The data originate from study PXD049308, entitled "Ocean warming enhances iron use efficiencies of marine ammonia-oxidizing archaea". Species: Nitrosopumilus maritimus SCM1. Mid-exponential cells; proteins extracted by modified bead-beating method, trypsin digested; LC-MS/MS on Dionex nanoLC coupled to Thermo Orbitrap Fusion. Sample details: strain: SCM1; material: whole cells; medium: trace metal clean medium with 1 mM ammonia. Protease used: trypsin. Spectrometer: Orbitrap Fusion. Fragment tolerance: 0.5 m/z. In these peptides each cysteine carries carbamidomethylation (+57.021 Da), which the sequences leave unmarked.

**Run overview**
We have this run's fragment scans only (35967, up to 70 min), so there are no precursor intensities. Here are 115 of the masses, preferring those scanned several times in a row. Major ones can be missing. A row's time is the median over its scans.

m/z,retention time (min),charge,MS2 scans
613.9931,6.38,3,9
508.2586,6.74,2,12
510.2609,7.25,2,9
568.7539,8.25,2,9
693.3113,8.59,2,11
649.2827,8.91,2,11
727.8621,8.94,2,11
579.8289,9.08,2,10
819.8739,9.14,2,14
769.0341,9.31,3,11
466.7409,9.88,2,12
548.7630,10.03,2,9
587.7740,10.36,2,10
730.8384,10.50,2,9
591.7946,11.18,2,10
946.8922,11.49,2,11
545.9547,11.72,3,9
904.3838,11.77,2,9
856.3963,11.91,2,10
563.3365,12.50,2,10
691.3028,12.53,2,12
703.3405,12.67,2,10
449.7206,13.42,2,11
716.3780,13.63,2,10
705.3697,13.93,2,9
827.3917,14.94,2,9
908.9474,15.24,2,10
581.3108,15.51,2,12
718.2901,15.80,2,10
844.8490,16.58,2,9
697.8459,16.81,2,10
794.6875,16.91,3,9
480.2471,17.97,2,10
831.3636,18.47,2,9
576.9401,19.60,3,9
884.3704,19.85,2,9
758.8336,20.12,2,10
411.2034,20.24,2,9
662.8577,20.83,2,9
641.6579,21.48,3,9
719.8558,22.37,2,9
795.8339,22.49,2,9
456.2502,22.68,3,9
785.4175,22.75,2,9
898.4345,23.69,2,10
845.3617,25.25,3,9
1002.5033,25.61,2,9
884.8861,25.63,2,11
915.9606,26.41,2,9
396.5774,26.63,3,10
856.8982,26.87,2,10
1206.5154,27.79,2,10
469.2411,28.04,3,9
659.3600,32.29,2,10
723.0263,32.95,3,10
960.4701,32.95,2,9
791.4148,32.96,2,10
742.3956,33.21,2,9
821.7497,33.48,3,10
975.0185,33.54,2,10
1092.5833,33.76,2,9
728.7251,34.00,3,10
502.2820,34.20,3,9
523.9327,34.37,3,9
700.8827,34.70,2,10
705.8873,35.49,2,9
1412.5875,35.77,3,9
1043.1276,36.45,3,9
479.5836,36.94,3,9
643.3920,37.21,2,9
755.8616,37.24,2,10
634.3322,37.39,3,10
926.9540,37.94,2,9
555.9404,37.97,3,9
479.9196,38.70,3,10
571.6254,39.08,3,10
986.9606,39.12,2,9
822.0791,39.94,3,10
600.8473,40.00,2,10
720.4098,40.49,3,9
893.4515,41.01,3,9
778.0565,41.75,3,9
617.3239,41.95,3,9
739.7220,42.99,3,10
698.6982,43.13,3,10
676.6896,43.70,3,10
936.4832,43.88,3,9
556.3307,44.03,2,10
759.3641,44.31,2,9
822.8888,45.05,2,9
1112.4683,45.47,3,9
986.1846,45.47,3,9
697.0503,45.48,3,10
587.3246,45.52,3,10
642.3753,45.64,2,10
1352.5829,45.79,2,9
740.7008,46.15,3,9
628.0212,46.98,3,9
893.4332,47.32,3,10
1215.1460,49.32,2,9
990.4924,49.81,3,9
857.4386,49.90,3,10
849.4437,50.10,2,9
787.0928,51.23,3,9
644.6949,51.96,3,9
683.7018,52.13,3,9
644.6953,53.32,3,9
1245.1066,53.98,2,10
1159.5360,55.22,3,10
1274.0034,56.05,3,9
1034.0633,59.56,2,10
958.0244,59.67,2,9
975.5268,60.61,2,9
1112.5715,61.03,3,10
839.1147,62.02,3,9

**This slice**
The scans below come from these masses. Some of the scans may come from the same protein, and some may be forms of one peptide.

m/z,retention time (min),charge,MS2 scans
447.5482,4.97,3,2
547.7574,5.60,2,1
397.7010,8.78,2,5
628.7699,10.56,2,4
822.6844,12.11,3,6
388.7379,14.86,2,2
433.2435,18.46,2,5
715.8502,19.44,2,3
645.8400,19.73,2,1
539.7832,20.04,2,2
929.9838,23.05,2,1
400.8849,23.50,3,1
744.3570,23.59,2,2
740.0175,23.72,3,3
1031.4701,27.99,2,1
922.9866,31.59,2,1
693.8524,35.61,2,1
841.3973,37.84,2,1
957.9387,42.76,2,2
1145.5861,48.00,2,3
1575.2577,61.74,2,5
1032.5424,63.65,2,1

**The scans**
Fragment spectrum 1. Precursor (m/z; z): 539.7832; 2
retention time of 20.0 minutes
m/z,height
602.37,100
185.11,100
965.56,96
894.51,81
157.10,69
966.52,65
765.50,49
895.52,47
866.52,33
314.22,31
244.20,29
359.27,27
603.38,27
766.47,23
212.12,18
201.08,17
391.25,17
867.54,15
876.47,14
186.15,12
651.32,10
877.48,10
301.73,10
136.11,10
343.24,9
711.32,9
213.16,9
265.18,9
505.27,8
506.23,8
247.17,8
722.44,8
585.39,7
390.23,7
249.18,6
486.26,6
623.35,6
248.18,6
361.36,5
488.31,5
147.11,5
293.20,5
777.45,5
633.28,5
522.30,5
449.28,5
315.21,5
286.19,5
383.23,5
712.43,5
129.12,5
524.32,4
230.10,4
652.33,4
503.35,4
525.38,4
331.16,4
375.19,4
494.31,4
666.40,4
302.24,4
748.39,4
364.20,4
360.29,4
Proposed sequence: IAEYPNFPK
Conf.: secure
From: Adenine phosphoribosyltransferase (apt, A9A3N4)
Fragment assignments: {"129.12": "y(1)-H2O", "136.11": "immonium Y", "147.11": "y(1)", "157.10": "a(2)", "185.11": "b(2)", "244.20": "y(2)", "286.19": "a(3)", "301.73": "y(5)++", "314.22": "b(3)", "383.23": "y(6)++", "391.25": "y(3)", "449.28": "a(4)", "488.31": "y(4)-NH3", "505.27": "y(4)", "585.39": "y(5)-NH3", "602.37": "y(5)", "603.38": "y(5) isotope", "748.39": "y(6)-NH3", "765.50": "y(6)", "766.47": "y(6) isotope", "876.47": "y(7)-H2O", "894.51": "y(7)", "895.52": "y(7) isotope", "965.56": "y(8)", "966.52": "y(8) isotope"}

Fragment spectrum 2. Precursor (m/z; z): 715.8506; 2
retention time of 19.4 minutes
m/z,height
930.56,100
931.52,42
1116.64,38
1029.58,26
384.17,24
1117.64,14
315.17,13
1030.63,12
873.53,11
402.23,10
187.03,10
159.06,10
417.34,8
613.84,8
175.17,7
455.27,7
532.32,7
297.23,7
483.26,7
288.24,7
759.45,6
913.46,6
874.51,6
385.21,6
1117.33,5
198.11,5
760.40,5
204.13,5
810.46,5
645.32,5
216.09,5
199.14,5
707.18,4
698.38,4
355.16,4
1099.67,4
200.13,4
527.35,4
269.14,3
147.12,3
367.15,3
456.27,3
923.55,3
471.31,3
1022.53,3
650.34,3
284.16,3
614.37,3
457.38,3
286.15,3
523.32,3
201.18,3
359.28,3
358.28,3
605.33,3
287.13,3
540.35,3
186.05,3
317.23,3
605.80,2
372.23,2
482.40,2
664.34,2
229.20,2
Proposed sequence: DAQSVGNNLDELR
Conf.: secure
From: Uncharacterized protein (Nmar_0630, A9A397)
Fragment assignments: {"159.06": "a(2)", "175.17": "y(1)", "187.03": "b(2)", "288.24": "y(2)", "297.23": "b(3)-H2O", "315.17": "b(3)", "384.17": "b(4)-H2O", "402.23": "b(4)", "417.34": "y(3)", "483.26": "b(5)-H2O", "532.32": "y(4)", "540.35": "b(6)-H2O", "645.32": "y(5)", "759.45": "y(6)", "873.53": "y(7)", "874.51": "y(7) isotope", "913.46": "y(8)-NH3", "930.56": "y(8)", "931.52": "y(8) isotope", "1029.58": "y(9)", "1030.63": "y(9) isotope", "1099.67": "y(10)-NH3", "1116.64": "y(10)"}

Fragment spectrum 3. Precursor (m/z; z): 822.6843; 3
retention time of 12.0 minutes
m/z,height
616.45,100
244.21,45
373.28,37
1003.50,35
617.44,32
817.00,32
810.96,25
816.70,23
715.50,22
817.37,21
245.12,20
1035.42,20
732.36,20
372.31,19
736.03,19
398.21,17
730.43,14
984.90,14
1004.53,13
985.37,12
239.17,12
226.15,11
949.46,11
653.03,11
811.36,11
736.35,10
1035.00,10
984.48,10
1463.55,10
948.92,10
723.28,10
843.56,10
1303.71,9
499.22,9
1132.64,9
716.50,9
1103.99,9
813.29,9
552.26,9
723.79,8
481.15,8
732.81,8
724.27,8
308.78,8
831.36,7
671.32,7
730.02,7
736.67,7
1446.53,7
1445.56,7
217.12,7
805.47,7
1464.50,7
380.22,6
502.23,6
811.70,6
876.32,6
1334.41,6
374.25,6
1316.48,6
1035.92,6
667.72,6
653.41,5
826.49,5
Proposed sequence: EMHTATCGDCGNECQVPFKPK
Conf.: secure
From: CxxC-x17-CxxC domain-containing protein (Nmar_0298, A9A410)
Fragment assignments: {"226.15": "y(2)-H2O", "244.21": "y(2)", "308.78": "y(5)++", "372.31": "y(3)", "380.22": "b(3)-H2O", "398.21": "b(3)", "481.15": "b(4)-H2O", "499.22": "b(4)", "552.26": "b(5)-H2O", "616.45": "y(5)", "617.44": "y(5) isotope", "653.41": "b(6)-H2O", "667.72": "b(12)++", "671.32": "b(6)", "715.50": "y(6)", "716.50": "y(6) isotope", "723.28": "b(13)-H2O++ or y(12)-H2O++", "732.36": "y(12)++ or b(13)++", "813.29": "b(7)-H2O", "817.00": "prec-H2O+++", "826.49": "y(7)-NH3", "831.36": "b(7)", "843.56": "y(7)", "876.32": "b(15)++", "948.92": "y(16)++", "984.90": "y(17)++", "985.37": "b(9)-H2O", "1003.50": "y(8) or b(9)", "1035.42": "y(18)++", "1132.64": "y(9)", "1303.71": "y(11)", "1316.48": "b(12)-H2O", "1334.41": "b(12)", "1445.56": "b(13)-H2O", "1446.53": "b(13)-NH3", "1463.55": "b(13)", "1464.50": "b(13) isotope"}

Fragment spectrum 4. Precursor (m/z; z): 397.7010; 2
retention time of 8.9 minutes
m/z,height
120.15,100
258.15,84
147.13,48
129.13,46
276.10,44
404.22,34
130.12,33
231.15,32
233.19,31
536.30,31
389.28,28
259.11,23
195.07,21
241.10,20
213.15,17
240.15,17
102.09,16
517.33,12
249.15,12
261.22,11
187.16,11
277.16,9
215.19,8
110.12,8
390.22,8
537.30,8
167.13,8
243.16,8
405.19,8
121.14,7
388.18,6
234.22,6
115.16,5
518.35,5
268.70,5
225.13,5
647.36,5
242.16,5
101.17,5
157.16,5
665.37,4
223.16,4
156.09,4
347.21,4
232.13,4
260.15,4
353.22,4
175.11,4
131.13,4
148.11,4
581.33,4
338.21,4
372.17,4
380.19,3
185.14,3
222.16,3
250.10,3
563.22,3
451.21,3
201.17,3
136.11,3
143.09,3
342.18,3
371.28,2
Proposed sequence: no confident match

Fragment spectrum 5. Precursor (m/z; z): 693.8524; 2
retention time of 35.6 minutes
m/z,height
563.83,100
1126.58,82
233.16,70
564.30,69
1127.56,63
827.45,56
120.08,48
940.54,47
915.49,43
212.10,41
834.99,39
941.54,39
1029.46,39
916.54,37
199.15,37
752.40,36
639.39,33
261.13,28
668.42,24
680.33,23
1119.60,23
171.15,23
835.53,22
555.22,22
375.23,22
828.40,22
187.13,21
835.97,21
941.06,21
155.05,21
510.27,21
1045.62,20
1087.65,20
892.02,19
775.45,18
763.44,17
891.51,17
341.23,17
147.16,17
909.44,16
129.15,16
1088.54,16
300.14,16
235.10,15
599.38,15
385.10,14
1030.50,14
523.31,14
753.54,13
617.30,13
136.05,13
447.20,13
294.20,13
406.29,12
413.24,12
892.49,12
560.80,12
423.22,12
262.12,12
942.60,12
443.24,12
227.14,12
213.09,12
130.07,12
Proposed sequence: FLPNYIEFTDK
Conf.: secure
From: Uncharacterized protein (Nmar_0630, A9A397)
Fragment assignments: {"129.15": "y(1)-H2O", "136.05": "immonium Y", "147.16": "y(1)", "233.16": "a(2)", "261.13": "b(2)", "262.12": "y(2)", "510.27": "y(4)", "563.83": "y(9)++", "617.30": "b(5)-H2O", "639.39": "y(5)", "752.40": "y(6)", "753.54": "y(6) isotope", "915.49": "y(7)", "1029.46": "y(8)", "1030.50": "y(8) isotope", "1126.58": "y(9)", "1127.56": "y(9) isotope"}

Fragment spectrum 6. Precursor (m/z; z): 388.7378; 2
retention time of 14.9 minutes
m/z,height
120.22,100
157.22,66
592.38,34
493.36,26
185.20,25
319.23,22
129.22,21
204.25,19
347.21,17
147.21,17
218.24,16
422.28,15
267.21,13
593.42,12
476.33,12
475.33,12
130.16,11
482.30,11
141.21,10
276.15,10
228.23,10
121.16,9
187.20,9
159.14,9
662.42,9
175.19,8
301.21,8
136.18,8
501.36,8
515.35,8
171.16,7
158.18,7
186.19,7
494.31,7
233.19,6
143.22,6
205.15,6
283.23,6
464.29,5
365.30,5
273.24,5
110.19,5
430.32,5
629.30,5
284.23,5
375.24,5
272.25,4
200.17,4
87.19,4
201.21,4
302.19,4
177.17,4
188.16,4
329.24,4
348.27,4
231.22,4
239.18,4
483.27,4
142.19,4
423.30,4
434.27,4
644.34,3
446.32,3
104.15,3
Proposed sequence: AIVAGFAK
Conf.: secure
From: Shikimate dehydrogenase (NADP(+)) (aroE, A9A233)
Fragment assignments: {"120.22": "immonium F", "129.22": "y(1)-H2O", "147.21": "y(1)", "157.22": "a(2)", "185.20": "b(2)", "200.17": "y(2)-H2O", "218.24": "y(2)", "347.21": "y(3)-H2O", "365.30": "y(3)", "422.28": "y(4)", "423.30": "y(4) isotope", "475.33": "y(5)-H2O", "476.33": "y(5)-NH3", "493.36": "y(5)", "494.31": "y(5) isotope", "592.38": "y(6)", "593.42": "y(6) isotope"}

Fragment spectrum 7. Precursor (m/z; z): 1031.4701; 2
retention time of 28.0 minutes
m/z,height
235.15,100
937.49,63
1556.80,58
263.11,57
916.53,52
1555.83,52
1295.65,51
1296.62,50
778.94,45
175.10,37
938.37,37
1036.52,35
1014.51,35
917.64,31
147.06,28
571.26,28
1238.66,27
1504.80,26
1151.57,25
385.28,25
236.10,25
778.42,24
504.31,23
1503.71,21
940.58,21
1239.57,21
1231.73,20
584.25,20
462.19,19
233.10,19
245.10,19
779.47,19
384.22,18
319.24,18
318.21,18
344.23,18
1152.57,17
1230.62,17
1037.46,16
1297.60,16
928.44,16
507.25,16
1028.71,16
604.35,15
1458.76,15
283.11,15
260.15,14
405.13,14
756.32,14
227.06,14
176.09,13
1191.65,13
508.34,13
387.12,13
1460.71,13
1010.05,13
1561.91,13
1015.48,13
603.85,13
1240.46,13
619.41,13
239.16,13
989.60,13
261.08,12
Proposed sequence: YVEDPYGSDVGYNVDEIK
Conf.: secure
From: Uncharacterized protein (Nmar_0630, A9A397)
Fragment assignments: {"147.06": "y(1)", "235.15": "a(2)", "245.10": "b(2)-H2O", "260.15": "y(2)", "263.11": "b(2)", "504.31": "y(4)", "507.25": "b(4)", "604.35": "b(5)", "778.42": "y(14)++", "937.49": "y(8)", "938.37": "y(8) isotope", "1036.52": "y(9)", "1037.46": "y(9) isotope", "1151.57": "y(10)", "1152.57": "y(10) isotope", "1238.66": "y(11)", "1239.57": "y(11) isotope", "1295.65": "y(12)", "1296.62": "y(12) isotope", "1458.76": "y(13)", "1555.83": "y(14)", "1556.80": "y(14) isotope"}

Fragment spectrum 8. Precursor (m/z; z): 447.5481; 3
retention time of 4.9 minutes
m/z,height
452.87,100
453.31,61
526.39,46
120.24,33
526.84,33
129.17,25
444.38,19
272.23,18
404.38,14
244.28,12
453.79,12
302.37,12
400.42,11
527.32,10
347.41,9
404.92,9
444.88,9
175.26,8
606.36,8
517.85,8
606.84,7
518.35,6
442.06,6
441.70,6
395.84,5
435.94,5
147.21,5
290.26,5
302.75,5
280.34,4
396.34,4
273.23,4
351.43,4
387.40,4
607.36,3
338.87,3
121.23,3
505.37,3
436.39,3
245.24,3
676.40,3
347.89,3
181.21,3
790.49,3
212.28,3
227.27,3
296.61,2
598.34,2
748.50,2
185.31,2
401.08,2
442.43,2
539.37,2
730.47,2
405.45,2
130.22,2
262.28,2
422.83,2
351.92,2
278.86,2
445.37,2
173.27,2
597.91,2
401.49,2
Proposed sequence: ECFPNHRPQR
Conf.: secure
From: CxxC-x17-CxxC domain-containing protein (Nmar_0298, A9A410)
Fragment assignments: {"120.24": "immonium F", "175.26": "y(1)", "302.37": "y(7)+++", "347.41": "y(5)++", "400.42": "y(3)", "404.38": "y(6)++", "452.87": "y(7)++", "526.39": "y(8)++", "606.36": "y(9)++"}

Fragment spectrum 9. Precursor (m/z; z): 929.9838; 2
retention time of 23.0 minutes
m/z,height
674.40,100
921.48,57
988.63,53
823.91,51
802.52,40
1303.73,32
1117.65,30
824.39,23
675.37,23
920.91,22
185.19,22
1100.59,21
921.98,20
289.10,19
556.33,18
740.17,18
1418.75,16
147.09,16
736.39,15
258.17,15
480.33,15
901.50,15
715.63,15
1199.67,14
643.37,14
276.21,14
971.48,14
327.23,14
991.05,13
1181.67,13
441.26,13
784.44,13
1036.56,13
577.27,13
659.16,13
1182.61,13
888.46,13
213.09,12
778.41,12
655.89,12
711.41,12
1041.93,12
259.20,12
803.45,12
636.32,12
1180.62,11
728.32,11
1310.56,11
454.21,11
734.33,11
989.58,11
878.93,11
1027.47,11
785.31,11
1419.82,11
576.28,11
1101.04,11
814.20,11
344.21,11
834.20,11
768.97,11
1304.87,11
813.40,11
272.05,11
Proposed sequence: LVNNDWESVKPSLTEK
Conf.: secure
From: Uncharacterized protein (Nmar_0630, A9A397)
Fragment assignments: {"147.09": "y(1)", "185.19": "a(2)", "213.09": "b(2)", "258.17": "y(2)-H2O", "276.21": "y(2)", "327.23": "b(3)", "441.26": "b(4)", "556.33": "b(5)", "577.27": "y(5)", "674.40": "y(6)", "675.37": "y(6) isotope", "784.44": "y(7)-H2O", "802.52": "y(7)", "803.45": "y(7) isotope", "823.91": "y(14)++", "901.50": "y(8)", "920.91": "prec-H2O++", "988.63": "y(9)", "989.58": "y(9) isotope", "1100.59": "y(10)-NH3", "1117.65": "y(10)", "1303.73": "y(11)", "1304.87": "y(11) isotope", "1418.75": "y(12)", "1419.82": "y(12) isotope"}

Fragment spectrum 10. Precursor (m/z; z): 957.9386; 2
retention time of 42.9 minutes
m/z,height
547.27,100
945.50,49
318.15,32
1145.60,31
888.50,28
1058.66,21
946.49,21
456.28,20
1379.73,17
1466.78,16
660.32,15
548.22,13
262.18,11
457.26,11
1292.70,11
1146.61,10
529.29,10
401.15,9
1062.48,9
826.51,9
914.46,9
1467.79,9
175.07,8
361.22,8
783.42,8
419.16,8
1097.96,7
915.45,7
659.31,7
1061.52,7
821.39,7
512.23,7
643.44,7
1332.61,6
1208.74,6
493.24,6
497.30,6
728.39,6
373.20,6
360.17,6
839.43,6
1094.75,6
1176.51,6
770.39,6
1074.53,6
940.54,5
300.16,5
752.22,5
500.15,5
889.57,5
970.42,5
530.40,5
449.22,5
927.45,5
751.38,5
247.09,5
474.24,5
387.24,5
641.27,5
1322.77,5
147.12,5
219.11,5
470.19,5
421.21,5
Proposed sequence: TTDMSSFSLGPMLPGMDK
Conf.: secure
From: Uncharacterized protein (Nmar_1063, A9A4I1)
Fragment assignments: {"147.12": "y(1)", "175.07": "a(2)", "262.18": "y(2)", "300.16": "b(3)-H2O", "318.15": "b(3)", "421.21": "a(4)", "449.22": "b(4)", "529.29": "y(5)-H2O", "547.27": "y(5)", "548.22": "y(5) isotope", "643.44": "y(6)-NH3", "660.32": "y(6)", "752.22": "b(7)-H2O", "770.39": "b(7)", "839.43": "b(8)-H2O", "888.50": "y(8)", "889.57": "y(8) isotope", "927.45": "y(9)-H2O", "945.50": "y(9)", "946.49": "y(9) isotope", "970.42": "b(9)", "1058.66": "y(10)", "1145.60": "y(11)", "1146.61": "y(11) isotope", "1292.70": "y(12)", "1379.73": "y(13)", "1466.78": "y(14)", "1467.79": "y(14) isotope"}

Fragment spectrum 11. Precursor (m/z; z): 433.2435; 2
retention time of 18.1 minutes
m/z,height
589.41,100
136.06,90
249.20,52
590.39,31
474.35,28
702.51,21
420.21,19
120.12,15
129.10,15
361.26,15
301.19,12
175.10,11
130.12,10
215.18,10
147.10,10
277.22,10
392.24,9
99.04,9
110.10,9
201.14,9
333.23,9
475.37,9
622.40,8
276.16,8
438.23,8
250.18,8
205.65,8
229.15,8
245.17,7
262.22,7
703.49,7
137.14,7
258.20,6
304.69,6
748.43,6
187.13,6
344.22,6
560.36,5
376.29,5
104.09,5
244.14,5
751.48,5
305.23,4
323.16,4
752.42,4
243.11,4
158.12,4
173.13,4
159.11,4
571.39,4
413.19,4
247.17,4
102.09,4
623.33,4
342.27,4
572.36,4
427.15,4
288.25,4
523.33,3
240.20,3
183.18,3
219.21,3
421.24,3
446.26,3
Proposed sequence: YLDIVSR
Conf.: secure
From: Uncharacterized protein (Nmar_0630, A9A397)
Fragment assignments: {"158.12": "y(1)-NH3", "175.10": "y(1)", "245.17": "y(2)-NH3", "249.20": "a(2)", "262.22": "y(2)", "277.22": "b(2)", "344.22": "y(3)-NH3", "361.26": "y(3)", "392.24": "b(3)", "474.35": "y(4)", "475.37": "y(4) isotope", "571.39": "y(5)-H2O", "589.41": "y(5)", "590.39": "y(5) isotope", "702.51": "y(6)", "703.49": "y(6) isotope"}

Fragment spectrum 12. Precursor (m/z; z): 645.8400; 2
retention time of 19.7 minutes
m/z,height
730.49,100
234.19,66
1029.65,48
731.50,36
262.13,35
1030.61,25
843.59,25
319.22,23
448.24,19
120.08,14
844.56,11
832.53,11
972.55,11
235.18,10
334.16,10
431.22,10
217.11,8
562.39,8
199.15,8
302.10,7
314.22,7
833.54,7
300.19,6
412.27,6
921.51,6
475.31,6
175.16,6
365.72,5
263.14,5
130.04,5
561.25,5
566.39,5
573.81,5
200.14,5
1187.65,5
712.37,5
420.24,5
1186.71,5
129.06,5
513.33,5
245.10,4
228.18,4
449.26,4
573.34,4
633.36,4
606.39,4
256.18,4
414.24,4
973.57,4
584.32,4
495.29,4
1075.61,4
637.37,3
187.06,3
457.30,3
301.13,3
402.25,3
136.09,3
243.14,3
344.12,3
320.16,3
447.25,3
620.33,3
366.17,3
Proposed sequence: NFGELPASGVTAK
Conf.: secure
From: Uncharacterized protein (Nmar_1063, A9A4I1)
Fragment assignments: {"120.08": "immonium F", "234.19": "a(2)", "245.10": "b(2)-NH3", "262.13": "b(2)", "302.10": "b(3)-NH3", "319.22": "b(3) or y(3)", "420.24": "a(4)", "431.22": "b(4)-NH3", "448.24": "b(4)", "449.26": "b(4) isotope", "457.30": "y(5)-H2O", "475.31": "y(5)", "561.25": "b(5)", "562.39": "y(6)", "633.36": "y(7)", "730.49": "y(8)", "731.50": "y(8) isotope", "843.59": "y(9)", "844.56": "y(9) isotope", "972.55": "y(10) or b(10)", "1029.65": "y(11)", "1030.61": "y(11) isotope"}

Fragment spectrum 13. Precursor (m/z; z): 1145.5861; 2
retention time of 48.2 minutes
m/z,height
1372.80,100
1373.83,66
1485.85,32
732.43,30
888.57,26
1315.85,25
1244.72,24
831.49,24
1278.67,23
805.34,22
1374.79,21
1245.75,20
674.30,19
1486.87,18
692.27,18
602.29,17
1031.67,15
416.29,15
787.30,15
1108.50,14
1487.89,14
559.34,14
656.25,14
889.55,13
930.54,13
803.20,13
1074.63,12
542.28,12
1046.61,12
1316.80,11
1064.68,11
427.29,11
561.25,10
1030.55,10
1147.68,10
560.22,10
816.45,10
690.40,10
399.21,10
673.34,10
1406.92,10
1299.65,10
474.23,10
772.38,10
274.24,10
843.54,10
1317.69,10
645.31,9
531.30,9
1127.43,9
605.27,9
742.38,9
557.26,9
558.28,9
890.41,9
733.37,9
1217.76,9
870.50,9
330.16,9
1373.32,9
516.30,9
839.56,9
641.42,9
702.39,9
Proposed sequence: IDESCSLIGAVNTVVSNDGVLK
Conf.: secure
From: Shikimate dehydrogenase (NADP(+)) (aroE, A9A233)
Fragment assignments: {"330.16": "a(3)", "416.29": "y(4)", "427.29": "b(4)-H2O", "531.30": "y(5)", "605.27": "b(5)", "645.31": "y(6)", "674.30": "b(6)-H2O", "692.27": "b(6)", "732.43": "y(7)", "733.37": "y(7) isotope", "787.30": "b(7)-H2O", "805.34": "b(7)", "831.49": "y(8)", "843.54": "y(17)++", "930.54": "y(9)", "1031.67": "y(10) or y(20)++", "1046.61": "b(10)", "1244.72": "y(12)", "1245.75": "y(12) isotope", "1315.85": "y(13)", "1316.80": "y(13) isotope", "1372.80": "y(14)", "1485.85": "y(15)", "1486.87": "y(15) isotope"}

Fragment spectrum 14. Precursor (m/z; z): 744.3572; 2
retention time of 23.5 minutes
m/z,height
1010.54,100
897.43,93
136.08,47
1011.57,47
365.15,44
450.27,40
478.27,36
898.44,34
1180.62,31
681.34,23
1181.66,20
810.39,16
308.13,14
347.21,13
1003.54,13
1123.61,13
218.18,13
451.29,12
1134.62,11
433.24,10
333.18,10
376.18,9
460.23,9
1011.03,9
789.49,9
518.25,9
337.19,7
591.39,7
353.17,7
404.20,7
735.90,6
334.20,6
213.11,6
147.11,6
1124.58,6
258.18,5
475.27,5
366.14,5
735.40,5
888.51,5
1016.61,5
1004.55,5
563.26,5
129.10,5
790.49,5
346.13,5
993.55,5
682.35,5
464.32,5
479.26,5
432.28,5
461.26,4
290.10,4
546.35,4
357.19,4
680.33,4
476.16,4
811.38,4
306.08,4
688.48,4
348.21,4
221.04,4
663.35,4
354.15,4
Proposed sequence: SGYGIISEYNADAK
Conf.: secure
From: Uncharacterized protein (Nmar_1063, A9A4I1)
Fragment assignments: {"129.10": "y(1)-H2O", "136.08": "immonium Y", "147.11": "y(1)", "218.18": "y(2)", "290.10": "b(3)-H2O", "308.13": "b(3)", "333.18": "y(3)", "337.19": "a(4)", "347.21": "b(4)-H2O", "365.15": "b(4)", "366.14": "b(4) isotope", "404.20": "y(4)", "450.27": "a(5)", "460.23": "b(5)-H2O", "478.27": "b(5)", "479.26": "b(5) isotope", "518.25": "y(5)", "563.26": "a(6)", "591.39": "b(6)", "681.34": "y(6)", "682.35": "y(6) isotope", "735.40": "prec-H2O++", "789.49": "b(8)-H2O", "790.49": "b(8)-H2O isotope", "810.39": "y(7)", "811.38": "y(7) isotope", "897.43": "y(8)", "898.44": "y(8) isotope", "993.55": "y(9)-NH3", "1010.54": "y(9)", "1123.61": "y(10)", "1124.58": "y(10) isotope", "1180.62": "y(11)", "1181.66": "y(11) isotope"}

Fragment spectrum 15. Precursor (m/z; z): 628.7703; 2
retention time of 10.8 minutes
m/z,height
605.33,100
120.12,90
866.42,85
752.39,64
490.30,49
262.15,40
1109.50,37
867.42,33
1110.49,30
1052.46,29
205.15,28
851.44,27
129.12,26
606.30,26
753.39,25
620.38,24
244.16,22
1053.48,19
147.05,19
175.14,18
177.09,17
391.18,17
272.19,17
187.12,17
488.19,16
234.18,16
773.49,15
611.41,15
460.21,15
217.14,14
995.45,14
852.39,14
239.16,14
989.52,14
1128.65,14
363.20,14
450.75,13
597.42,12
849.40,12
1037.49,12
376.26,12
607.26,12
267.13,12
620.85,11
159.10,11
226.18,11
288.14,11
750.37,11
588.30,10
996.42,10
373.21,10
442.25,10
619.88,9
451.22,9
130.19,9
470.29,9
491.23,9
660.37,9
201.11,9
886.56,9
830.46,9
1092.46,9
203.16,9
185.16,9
Proposed sequence: FGGENFDNNSR
Conf.: secure
From: Uncharacterized protein (Nmar_0630, A9A397)
Fragment assignments: {"175.14": "y(1)", "177.09": "a(2)", "187.12": "b(2)-H2O", "205.15": "b(2)", "234.18": "a(3)", "244.16": "b(3)-H2O or y(2)-H2O", "262.15": "y(2) or b(3)", "363.20": "a(4)", "373.21": "b(4)-H2O", "376.26": "y(3)", "391.18": "b(4)", "488.19": "b(5)-NH3", "490.30": "y(4)", "491.23": "y(4) isotope", "588.30": "y(5)-NH3", "605.33": "y(5)", "606.30": "y(5) isotope", "619.88": "prec-H2O++", "750.37": "b(7)-NH3", "752.39": "y(6)", "753.39": "y(6) isotope", "849.40": "y(7)-NH3", "866.42": "y(7)", "867.42": "y(7) isotope", "995.45": "y(8) or b(9)", "1052.46": "y(9)", "1053.48": "y(9) isotope", "1092.46": "y(10)-NH3", "1109.50": "y(10)", "1110.49": "y(10) isotope"}

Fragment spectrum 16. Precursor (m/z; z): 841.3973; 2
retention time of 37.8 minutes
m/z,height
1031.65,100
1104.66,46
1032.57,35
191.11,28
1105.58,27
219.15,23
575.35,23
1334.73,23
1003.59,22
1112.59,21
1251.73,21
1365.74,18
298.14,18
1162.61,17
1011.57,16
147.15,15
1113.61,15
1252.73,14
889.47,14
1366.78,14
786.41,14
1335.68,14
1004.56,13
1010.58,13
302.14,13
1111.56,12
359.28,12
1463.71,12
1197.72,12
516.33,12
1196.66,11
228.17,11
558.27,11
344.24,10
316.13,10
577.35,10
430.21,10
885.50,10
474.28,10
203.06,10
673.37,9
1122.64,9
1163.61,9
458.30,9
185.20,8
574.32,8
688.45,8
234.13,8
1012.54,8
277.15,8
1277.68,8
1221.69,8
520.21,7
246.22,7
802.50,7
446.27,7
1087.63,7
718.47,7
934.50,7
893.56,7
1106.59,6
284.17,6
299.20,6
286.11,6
Proposed sequence: AFEGDMPSEMEVLVK
Conf.: secure
From: ABC transporter related (Nmar_1713, A9A2T2)
Fragment assignments: {"147.15": "y(1)", "191.11": "a(2)", "219.15": "b(2)", "228.17": "y(2)-H2O", "246.22": "y(2)", "359.28": "y(3)", "458.30": "y(4)", "516.33": "y(9)++", "520.21": "b(5)", "718.47": "y(6)", "934.50": "y(8)", "1031.65": "y(9)", "1032.57": "y(9) isotope", "1162.61": "y(10)", "1163.61": "y(10) isotope", "1277.68": "y(11)", "1334.73": "y(12)", "1335.68": "y(12) isotope", "1463.71": "y(13)"}

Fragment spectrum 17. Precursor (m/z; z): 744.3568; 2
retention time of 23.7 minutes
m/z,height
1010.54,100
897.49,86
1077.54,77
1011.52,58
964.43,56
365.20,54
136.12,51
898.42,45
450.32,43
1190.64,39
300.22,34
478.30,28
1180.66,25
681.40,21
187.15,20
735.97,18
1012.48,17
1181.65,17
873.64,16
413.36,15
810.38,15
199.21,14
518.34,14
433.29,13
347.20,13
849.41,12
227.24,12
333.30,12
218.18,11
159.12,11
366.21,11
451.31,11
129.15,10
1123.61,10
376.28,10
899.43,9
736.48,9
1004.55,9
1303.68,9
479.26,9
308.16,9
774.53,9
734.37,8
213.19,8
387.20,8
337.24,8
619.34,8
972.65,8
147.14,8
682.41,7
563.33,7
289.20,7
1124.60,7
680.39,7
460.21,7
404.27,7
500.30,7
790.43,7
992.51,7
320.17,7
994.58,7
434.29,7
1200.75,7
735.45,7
The same precursor as scan 14 and at about the same time. Shared peaks include that scan's y(4), y(5), y(6), y(7), y(8), y(9), y(10) and y(11).
Proposed sequence: SGYGIISEYNADAK
Conf.: secure
From: Uncharacterized protein (Nmar_1063, A9A4I1)
Fragment assignments: {"129.15": "y(1)-H2O", "136.12": "immonium Y", "147.14": "y(1)", "218.18": "y(2)", "308.16": "b(3)", "333.30": "y(3)", "337.24": "a(4)", "347.20": "b(4)-H2O", "365.20": "b(4)", "366.21": "b(4) isotope", "387.20": "y(4)-NH3", "404.27": "y(4)", "450.32": "a(5)", "460.21": "b(5)-H2O", "478.30": "b(5)", "479.26": "b(5) isotope", "500.30": "y(5)-H2O", "518.34": "y(5)", "563.33": "a(6)", "681.40": "y(6)", "682.41": "y(6) isotope", "790.43": "b(8)-NH3", "810.38": "y(7)", "897.49": "y(8)", "898.42": "y(8) isotope", "992.51": "y(9)-H2O", "1010.54": "y(9)", "1011.52": "y(9) isotope", "1123.61": "y(10)", "1124.60": "y(10) isotope", "1180.66": "y(11)", "1181.65": "y(11) isotope"}

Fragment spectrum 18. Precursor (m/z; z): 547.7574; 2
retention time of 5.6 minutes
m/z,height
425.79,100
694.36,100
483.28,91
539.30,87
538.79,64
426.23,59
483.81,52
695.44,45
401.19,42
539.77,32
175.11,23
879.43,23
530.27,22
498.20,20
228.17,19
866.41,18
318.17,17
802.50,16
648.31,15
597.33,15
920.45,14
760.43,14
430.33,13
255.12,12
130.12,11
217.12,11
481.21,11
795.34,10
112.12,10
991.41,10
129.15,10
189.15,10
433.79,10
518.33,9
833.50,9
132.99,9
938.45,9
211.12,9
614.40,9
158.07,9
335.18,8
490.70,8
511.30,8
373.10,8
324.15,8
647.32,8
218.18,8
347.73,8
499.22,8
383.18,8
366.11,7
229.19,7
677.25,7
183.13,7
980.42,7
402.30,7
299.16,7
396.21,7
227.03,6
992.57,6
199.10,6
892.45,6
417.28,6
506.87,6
Proposed sequence: EDRPVYCR
Conf.: secure
From: CxxC-x17-CxxC domain-containing protein (Nmar_0298, A9A410)
Fragment assignments: {"158.07": "y(1)-NH3", "175.11": "y(1)", "217.12": "a(2)", "227.03": "b(2)-H2O", "318.17": "y(2)-NH3", "335.18": "y(2)", "347.73": "y(5)++", "373.10": "a(3)", "383.18": "b(3)-H2O", "401.19": "b(3)", "402.30": "b(3) isotope", "425.79": "y(6)++", "481.21": "b(4)-NH3 or y(3)-NH3", "483.28": "y(7)++", "498.20": "y(3)", "499.22": "y(3) isotope", "538.79": "prec-H2O++", "597.33": "y(4) or b(5)", "677.25": "y(5)-NH3", "694.36": "y(5)", "695.44": "y(5) isotope", "760.43": "b(6)", "892.45": "a(7)", "920.45": "b(7)"}

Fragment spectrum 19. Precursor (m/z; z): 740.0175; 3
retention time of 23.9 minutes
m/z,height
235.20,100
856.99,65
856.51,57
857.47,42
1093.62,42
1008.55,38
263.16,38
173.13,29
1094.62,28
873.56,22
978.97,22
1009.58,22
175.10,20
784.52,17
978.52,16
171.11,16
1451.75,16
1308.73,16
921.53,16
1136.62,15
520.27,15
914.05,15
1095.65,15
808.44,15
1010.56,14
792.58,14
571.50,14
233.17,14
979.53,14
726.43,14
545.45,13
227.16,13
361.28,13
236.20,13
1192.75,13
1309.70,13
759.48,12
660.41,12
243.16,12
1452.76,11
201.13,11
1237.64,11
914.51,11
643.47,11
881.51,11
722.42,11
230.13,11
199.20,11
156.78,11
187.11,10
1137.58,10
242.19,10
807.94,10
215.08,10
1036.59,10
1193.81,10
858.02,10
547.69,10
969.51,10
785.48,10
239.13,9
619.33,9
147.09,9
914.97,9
Compared with scan 7, this peptide measures about 156.11 Da heavier. Shared peaks include that scan's b(2). Moved by the same mass, divided by the ion's charge: that scan's y(4) to 660.41 (y(5) here), y(8) to 1093.62 (y(9) here), y(9) to 1192.75 (y(10) here), y(12) to 1451.75 (y(13) here), y(14)++ to 856.51 (y(15)++ here).
Proposed sequence: YVEDPYGSDVGYNVDEIKR
Conf.: secure
From: Uncharacterized protein (Nmar_0630, A9A397)
Fragment assignments: {"175.10": "y(1)", "235.20": "a(2)", "263.16": "b(2)", "545.45": "y(4)", "547.69": "y(9)++", "571.50": "y(15)+++", "660.41": "y(5)", "726.43": "y(13)++", "759.48": "y(6)", "807.94": "y(14)++", "856.51": "y(15)++", "873.56": "y(7)", "914.05": "y(16)++", "969.51": "y(17)-H2O++", "978.52": "y(17)++", "1036.59": "y(8)", "1093.62": "y(9)", "1094.62": "y(9) isotope", "1192.75": "y(10)", "1193.81": "y(10) isotope", "1451.75": "y(13)", "1452.76": "y(13) isotope"}

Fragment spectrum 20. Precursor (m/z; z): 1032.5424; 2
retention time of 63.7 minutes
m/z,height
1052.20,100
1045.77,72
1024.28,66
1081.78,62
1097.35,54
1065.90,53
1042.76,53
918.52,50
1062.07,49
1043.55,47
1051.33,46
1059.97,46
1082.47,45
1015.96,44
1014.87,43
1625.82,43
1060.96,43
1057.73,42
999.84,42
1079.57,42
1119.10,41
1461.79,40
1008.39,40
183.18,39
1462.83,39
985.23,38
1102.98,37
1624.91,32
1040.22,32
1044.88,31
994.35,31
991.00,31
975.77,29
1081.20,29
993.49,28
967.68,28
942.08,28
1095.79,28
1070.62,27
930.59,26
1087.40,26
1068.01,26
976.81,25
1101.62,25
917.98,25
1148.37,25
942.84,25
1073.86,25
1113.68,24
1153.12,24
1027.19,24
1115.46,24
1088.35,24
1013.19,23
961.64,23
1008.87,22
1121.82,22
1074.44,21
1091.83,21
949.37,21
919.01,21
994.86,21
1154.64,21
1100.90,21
Proposed sequence: GTAPIYSDDITELIDLLSK
Conf.: uncertain
From: Uncharacterized protein (Nmar_0630, A9A397), if the peptide is right
Fragment assignments: {"917.98": "y(16)++", "930.59": "y(8)", "1461.79": "y(13)", "1462.83": "y(13) isotope", "1624.91": "y(14)"}

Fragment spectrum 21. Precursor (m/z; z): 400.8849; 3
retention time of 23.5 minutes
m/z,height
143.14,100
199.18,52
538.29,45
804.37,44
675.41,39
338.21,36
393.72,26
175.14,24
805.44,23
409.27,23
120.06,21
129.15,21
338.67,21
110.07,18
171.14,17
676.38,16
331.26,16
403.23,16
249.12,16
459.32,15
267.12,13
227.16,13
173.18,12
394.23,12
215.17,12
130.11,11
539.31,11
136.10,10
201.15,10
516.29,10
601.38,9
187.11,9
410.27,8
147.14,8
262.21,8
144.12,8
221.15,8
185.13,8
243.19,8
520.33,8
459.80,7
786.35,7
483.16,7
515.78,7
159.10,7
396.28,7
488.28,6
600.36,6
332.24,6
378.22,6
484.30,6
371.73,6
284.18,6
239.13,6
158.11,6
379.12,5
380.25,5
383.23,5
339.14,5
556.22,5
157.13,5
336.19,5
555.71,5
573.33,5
Proposed sequence: GLLIEHEFSR
Conf.: secure
From: Hemerythrin-like domain-containing protein (Nmar_0022, A9A513)
Fragment assignments: {"110.07": "immonium H", "120.06": "immonium F", "143.14": "a(2)", "157.13": "y(1)-H2O", "158.11": "y(1)-NH3", "171.14": "b(2)", "175.14": "y(1)", "199.18": "b(4)++", "262.21": "y(2)", "284.18": "b(3)", "338.21": "y(5)++", "393.72": "y(6)-H2O++", "409.27": "y(3)", "410.27": "y(3) isotope", "459.32": "y(7)++", "515.78": "y(8)++", "520.33": "y(4)-H2O", "538.29": "y(4)", "539.31": "y(4) isotope", "675.41": "y(5)", "676.38": "y(5) isotope", "786.35": "y(6)-H2O", "804.37": "y(6)", "805.44": "y(6) isotope"}

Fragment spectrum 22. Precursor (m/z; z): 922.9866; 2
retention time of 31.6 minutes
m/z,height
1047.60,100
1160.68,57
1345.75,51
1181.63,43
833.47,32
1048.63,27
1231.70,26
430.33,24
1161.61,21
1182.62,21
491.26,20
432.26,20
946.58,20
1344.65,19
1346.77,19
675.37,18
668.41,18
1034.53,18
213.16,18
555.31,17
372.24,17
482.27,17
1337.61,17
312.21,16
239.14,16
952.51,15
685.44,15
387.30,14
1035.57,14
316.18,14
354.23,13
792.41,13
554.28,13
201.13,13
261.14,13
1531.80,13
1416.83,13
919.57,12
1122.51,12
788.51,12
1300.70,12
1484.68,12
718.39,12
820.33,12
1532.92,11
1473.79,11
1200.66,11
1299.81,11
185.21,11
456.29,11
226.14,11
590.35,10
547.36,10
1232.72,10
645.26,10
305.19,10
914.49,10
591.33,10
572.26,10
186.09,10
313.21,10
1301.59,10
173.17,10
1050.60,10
Proposed sequence: ISLDANAITIDQVGESAK
Conf.: secure
From: Shikimate dehydrogenase (NADP(+)) (aroE, A9A233)
Fragment assignments: {"173.17": "a(2)", "201.13": "b(2)", "305.19": "y(3)", "482.27": "b(5)-H2O", "491.26": "y(5)", "590.35": "y(6)", "668.41": "b(7)-NH3", "685.44": "b(7)", "718.39": "y(7)", "833.47": "y(8)", "946.58": "y(9)", "1047.60": "y(10)", "1048.63": "y(10) isotope", "1160.68": "y(11)", "1161.61": "y(11) isotope", "1231.70": "y(12)", "1232.72": "y(12) isotope", "1345.75": "y(13)", "1346.77": "y(13) isotope", "1416.83": "y(14)", "1531.80": "y(15)", "1532.92": "y(15) isotope"}

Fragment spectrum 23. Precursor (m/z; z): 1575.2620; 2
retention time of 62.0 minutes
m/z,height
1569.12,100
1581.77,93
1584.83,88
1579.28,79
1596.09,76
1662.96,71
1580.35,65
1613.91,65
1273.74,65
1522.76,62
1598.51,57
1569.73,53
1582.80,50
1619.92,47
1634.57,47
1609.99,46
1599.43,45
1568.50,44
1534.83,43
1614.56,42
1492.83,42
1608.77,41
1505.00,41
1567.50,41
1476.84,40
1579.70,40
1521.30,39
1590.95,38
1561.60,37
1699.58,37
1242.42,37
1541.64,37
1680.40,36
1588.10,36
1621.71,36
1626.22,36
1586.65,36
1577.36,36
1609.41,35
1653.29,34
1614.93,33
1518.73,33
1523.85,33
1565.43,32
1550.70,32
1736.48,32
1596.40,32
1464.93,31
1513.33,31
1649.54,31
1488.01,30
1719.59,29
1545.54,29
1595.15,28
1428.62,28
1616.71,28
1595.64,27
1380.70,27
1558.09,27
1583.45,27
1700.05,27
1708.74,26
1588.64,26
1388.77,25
Proposed sequence: IFTALYFDYAASGNKSGYGIISEYNADAK
Conf.: outside chance
From: Uncharacterized protein (Nmar_1063, A9A4I1), if the peptide is right
Fragment assignments: {"1534.83": "b(14)", "1662.96": "b(15)"}

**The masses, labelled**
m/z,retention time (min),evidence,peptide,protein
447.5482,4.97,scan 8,ECFPNHRPQR,CxxC-x17-CxxC domain-containing protein (A9A410)
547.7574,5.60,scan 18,EDRPVYCR,CxxC-x17-CxxC domain-containing protein (A9A410)
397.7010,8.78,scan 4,unknown,-
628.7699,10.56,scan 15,FGGENFDNNSR,Uncharacterized protein (A9A397)
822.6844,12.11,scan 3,EMHTATCGDCGNECQVPFKPK,CxxC-x17-CxxC domain-containing protein (A9A410)
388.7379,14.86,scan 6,AIVAGFAK,aroE
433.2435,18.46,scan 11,YLDIVSR,Uncharacterized protein (A9A397)
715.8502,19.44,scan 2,DAQSVGNNLDELR,Uncharacterized protein (A9A397)
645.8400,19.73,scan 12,NFGELPASGVTAK,Uncharacterized protein (A9A4I1)
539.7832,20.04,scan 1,IAEYPNFPK,apt
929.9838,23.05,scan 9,LVNNDWESVKPSLTEK,Uncharacterized protein (A9A397)
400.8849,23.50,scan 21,GLLIEHEFSR,Hemerythrin-like domain-containing protein (A9A513)
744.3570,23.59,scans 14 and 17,SGYGIISEYNADAK,Uncharacterized protein (A9A4I1)
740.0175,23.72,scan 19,YVEDPYGSDVGYNVDEIKR,Uncharacterized protein (A9A397)
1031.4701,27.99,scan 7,YVEDPYGSDVGYNVDEIK,Uncharacterized protein (A9A397)
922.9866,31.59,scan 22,ISLDANAITIDQVGESAK,aroE
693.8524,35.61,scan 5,FLPNYIEFTDK,Uncharacterized protein (A9A397)
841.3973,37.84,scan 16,AFEGDMPSEMEVLVK,ABC transporter related (A9A2T2)
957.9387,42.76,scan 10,TTDMSSFSLGPMLPGMDK,Uncharacterized protein (A9A4I1)
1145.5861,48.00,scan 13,IDESCSLIGAVNTVVSNDGVLK,aroE
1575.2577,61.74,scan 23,IFTALYFDYAASGNKSGYGIISEYNADAK (only a guess),"Uncharacterized protein (A9A4I1), if the peptide is right"
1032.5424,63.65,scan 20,GTAPIYSDDITELIDLLSK (uncertain),"Uncharacterized protein (A9A397), if the peptide is right"

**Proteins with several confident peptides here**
- Scans 2, 5, 7, 9, 11, 15 and 19: 7 peptides of Uncharacterized protein (Nmar_0630, A9A397). These scans cover residues 304-310, 318-333, 582-592, 630-648, 835-845 and 861-873 of its 970 residues. Scan 20 may belong here too.
- Scans 3, 8 and 18: 3 peptides of CxxC-x17-CxxC domain-containing protein (Nmar_0298, A9A410). These scans cover residues 8-46 of its 102 residues.
- Scans 6, 13 and 22: 3 peptides of Shikimate dehydrogenase (NADP(+)) (aroE, A9A233). These scans cover residues 76-97, 133-140 and 166-183 of its 273 residues.
- Scans 10, 12, 14 and 17: 3 peptides of Uncharacterized protein (Nmar_1063, A9A4I1). These scans cover residues 77-89, 104-121 and 157-170 of its 184 residues. Scan 23 may belong here too.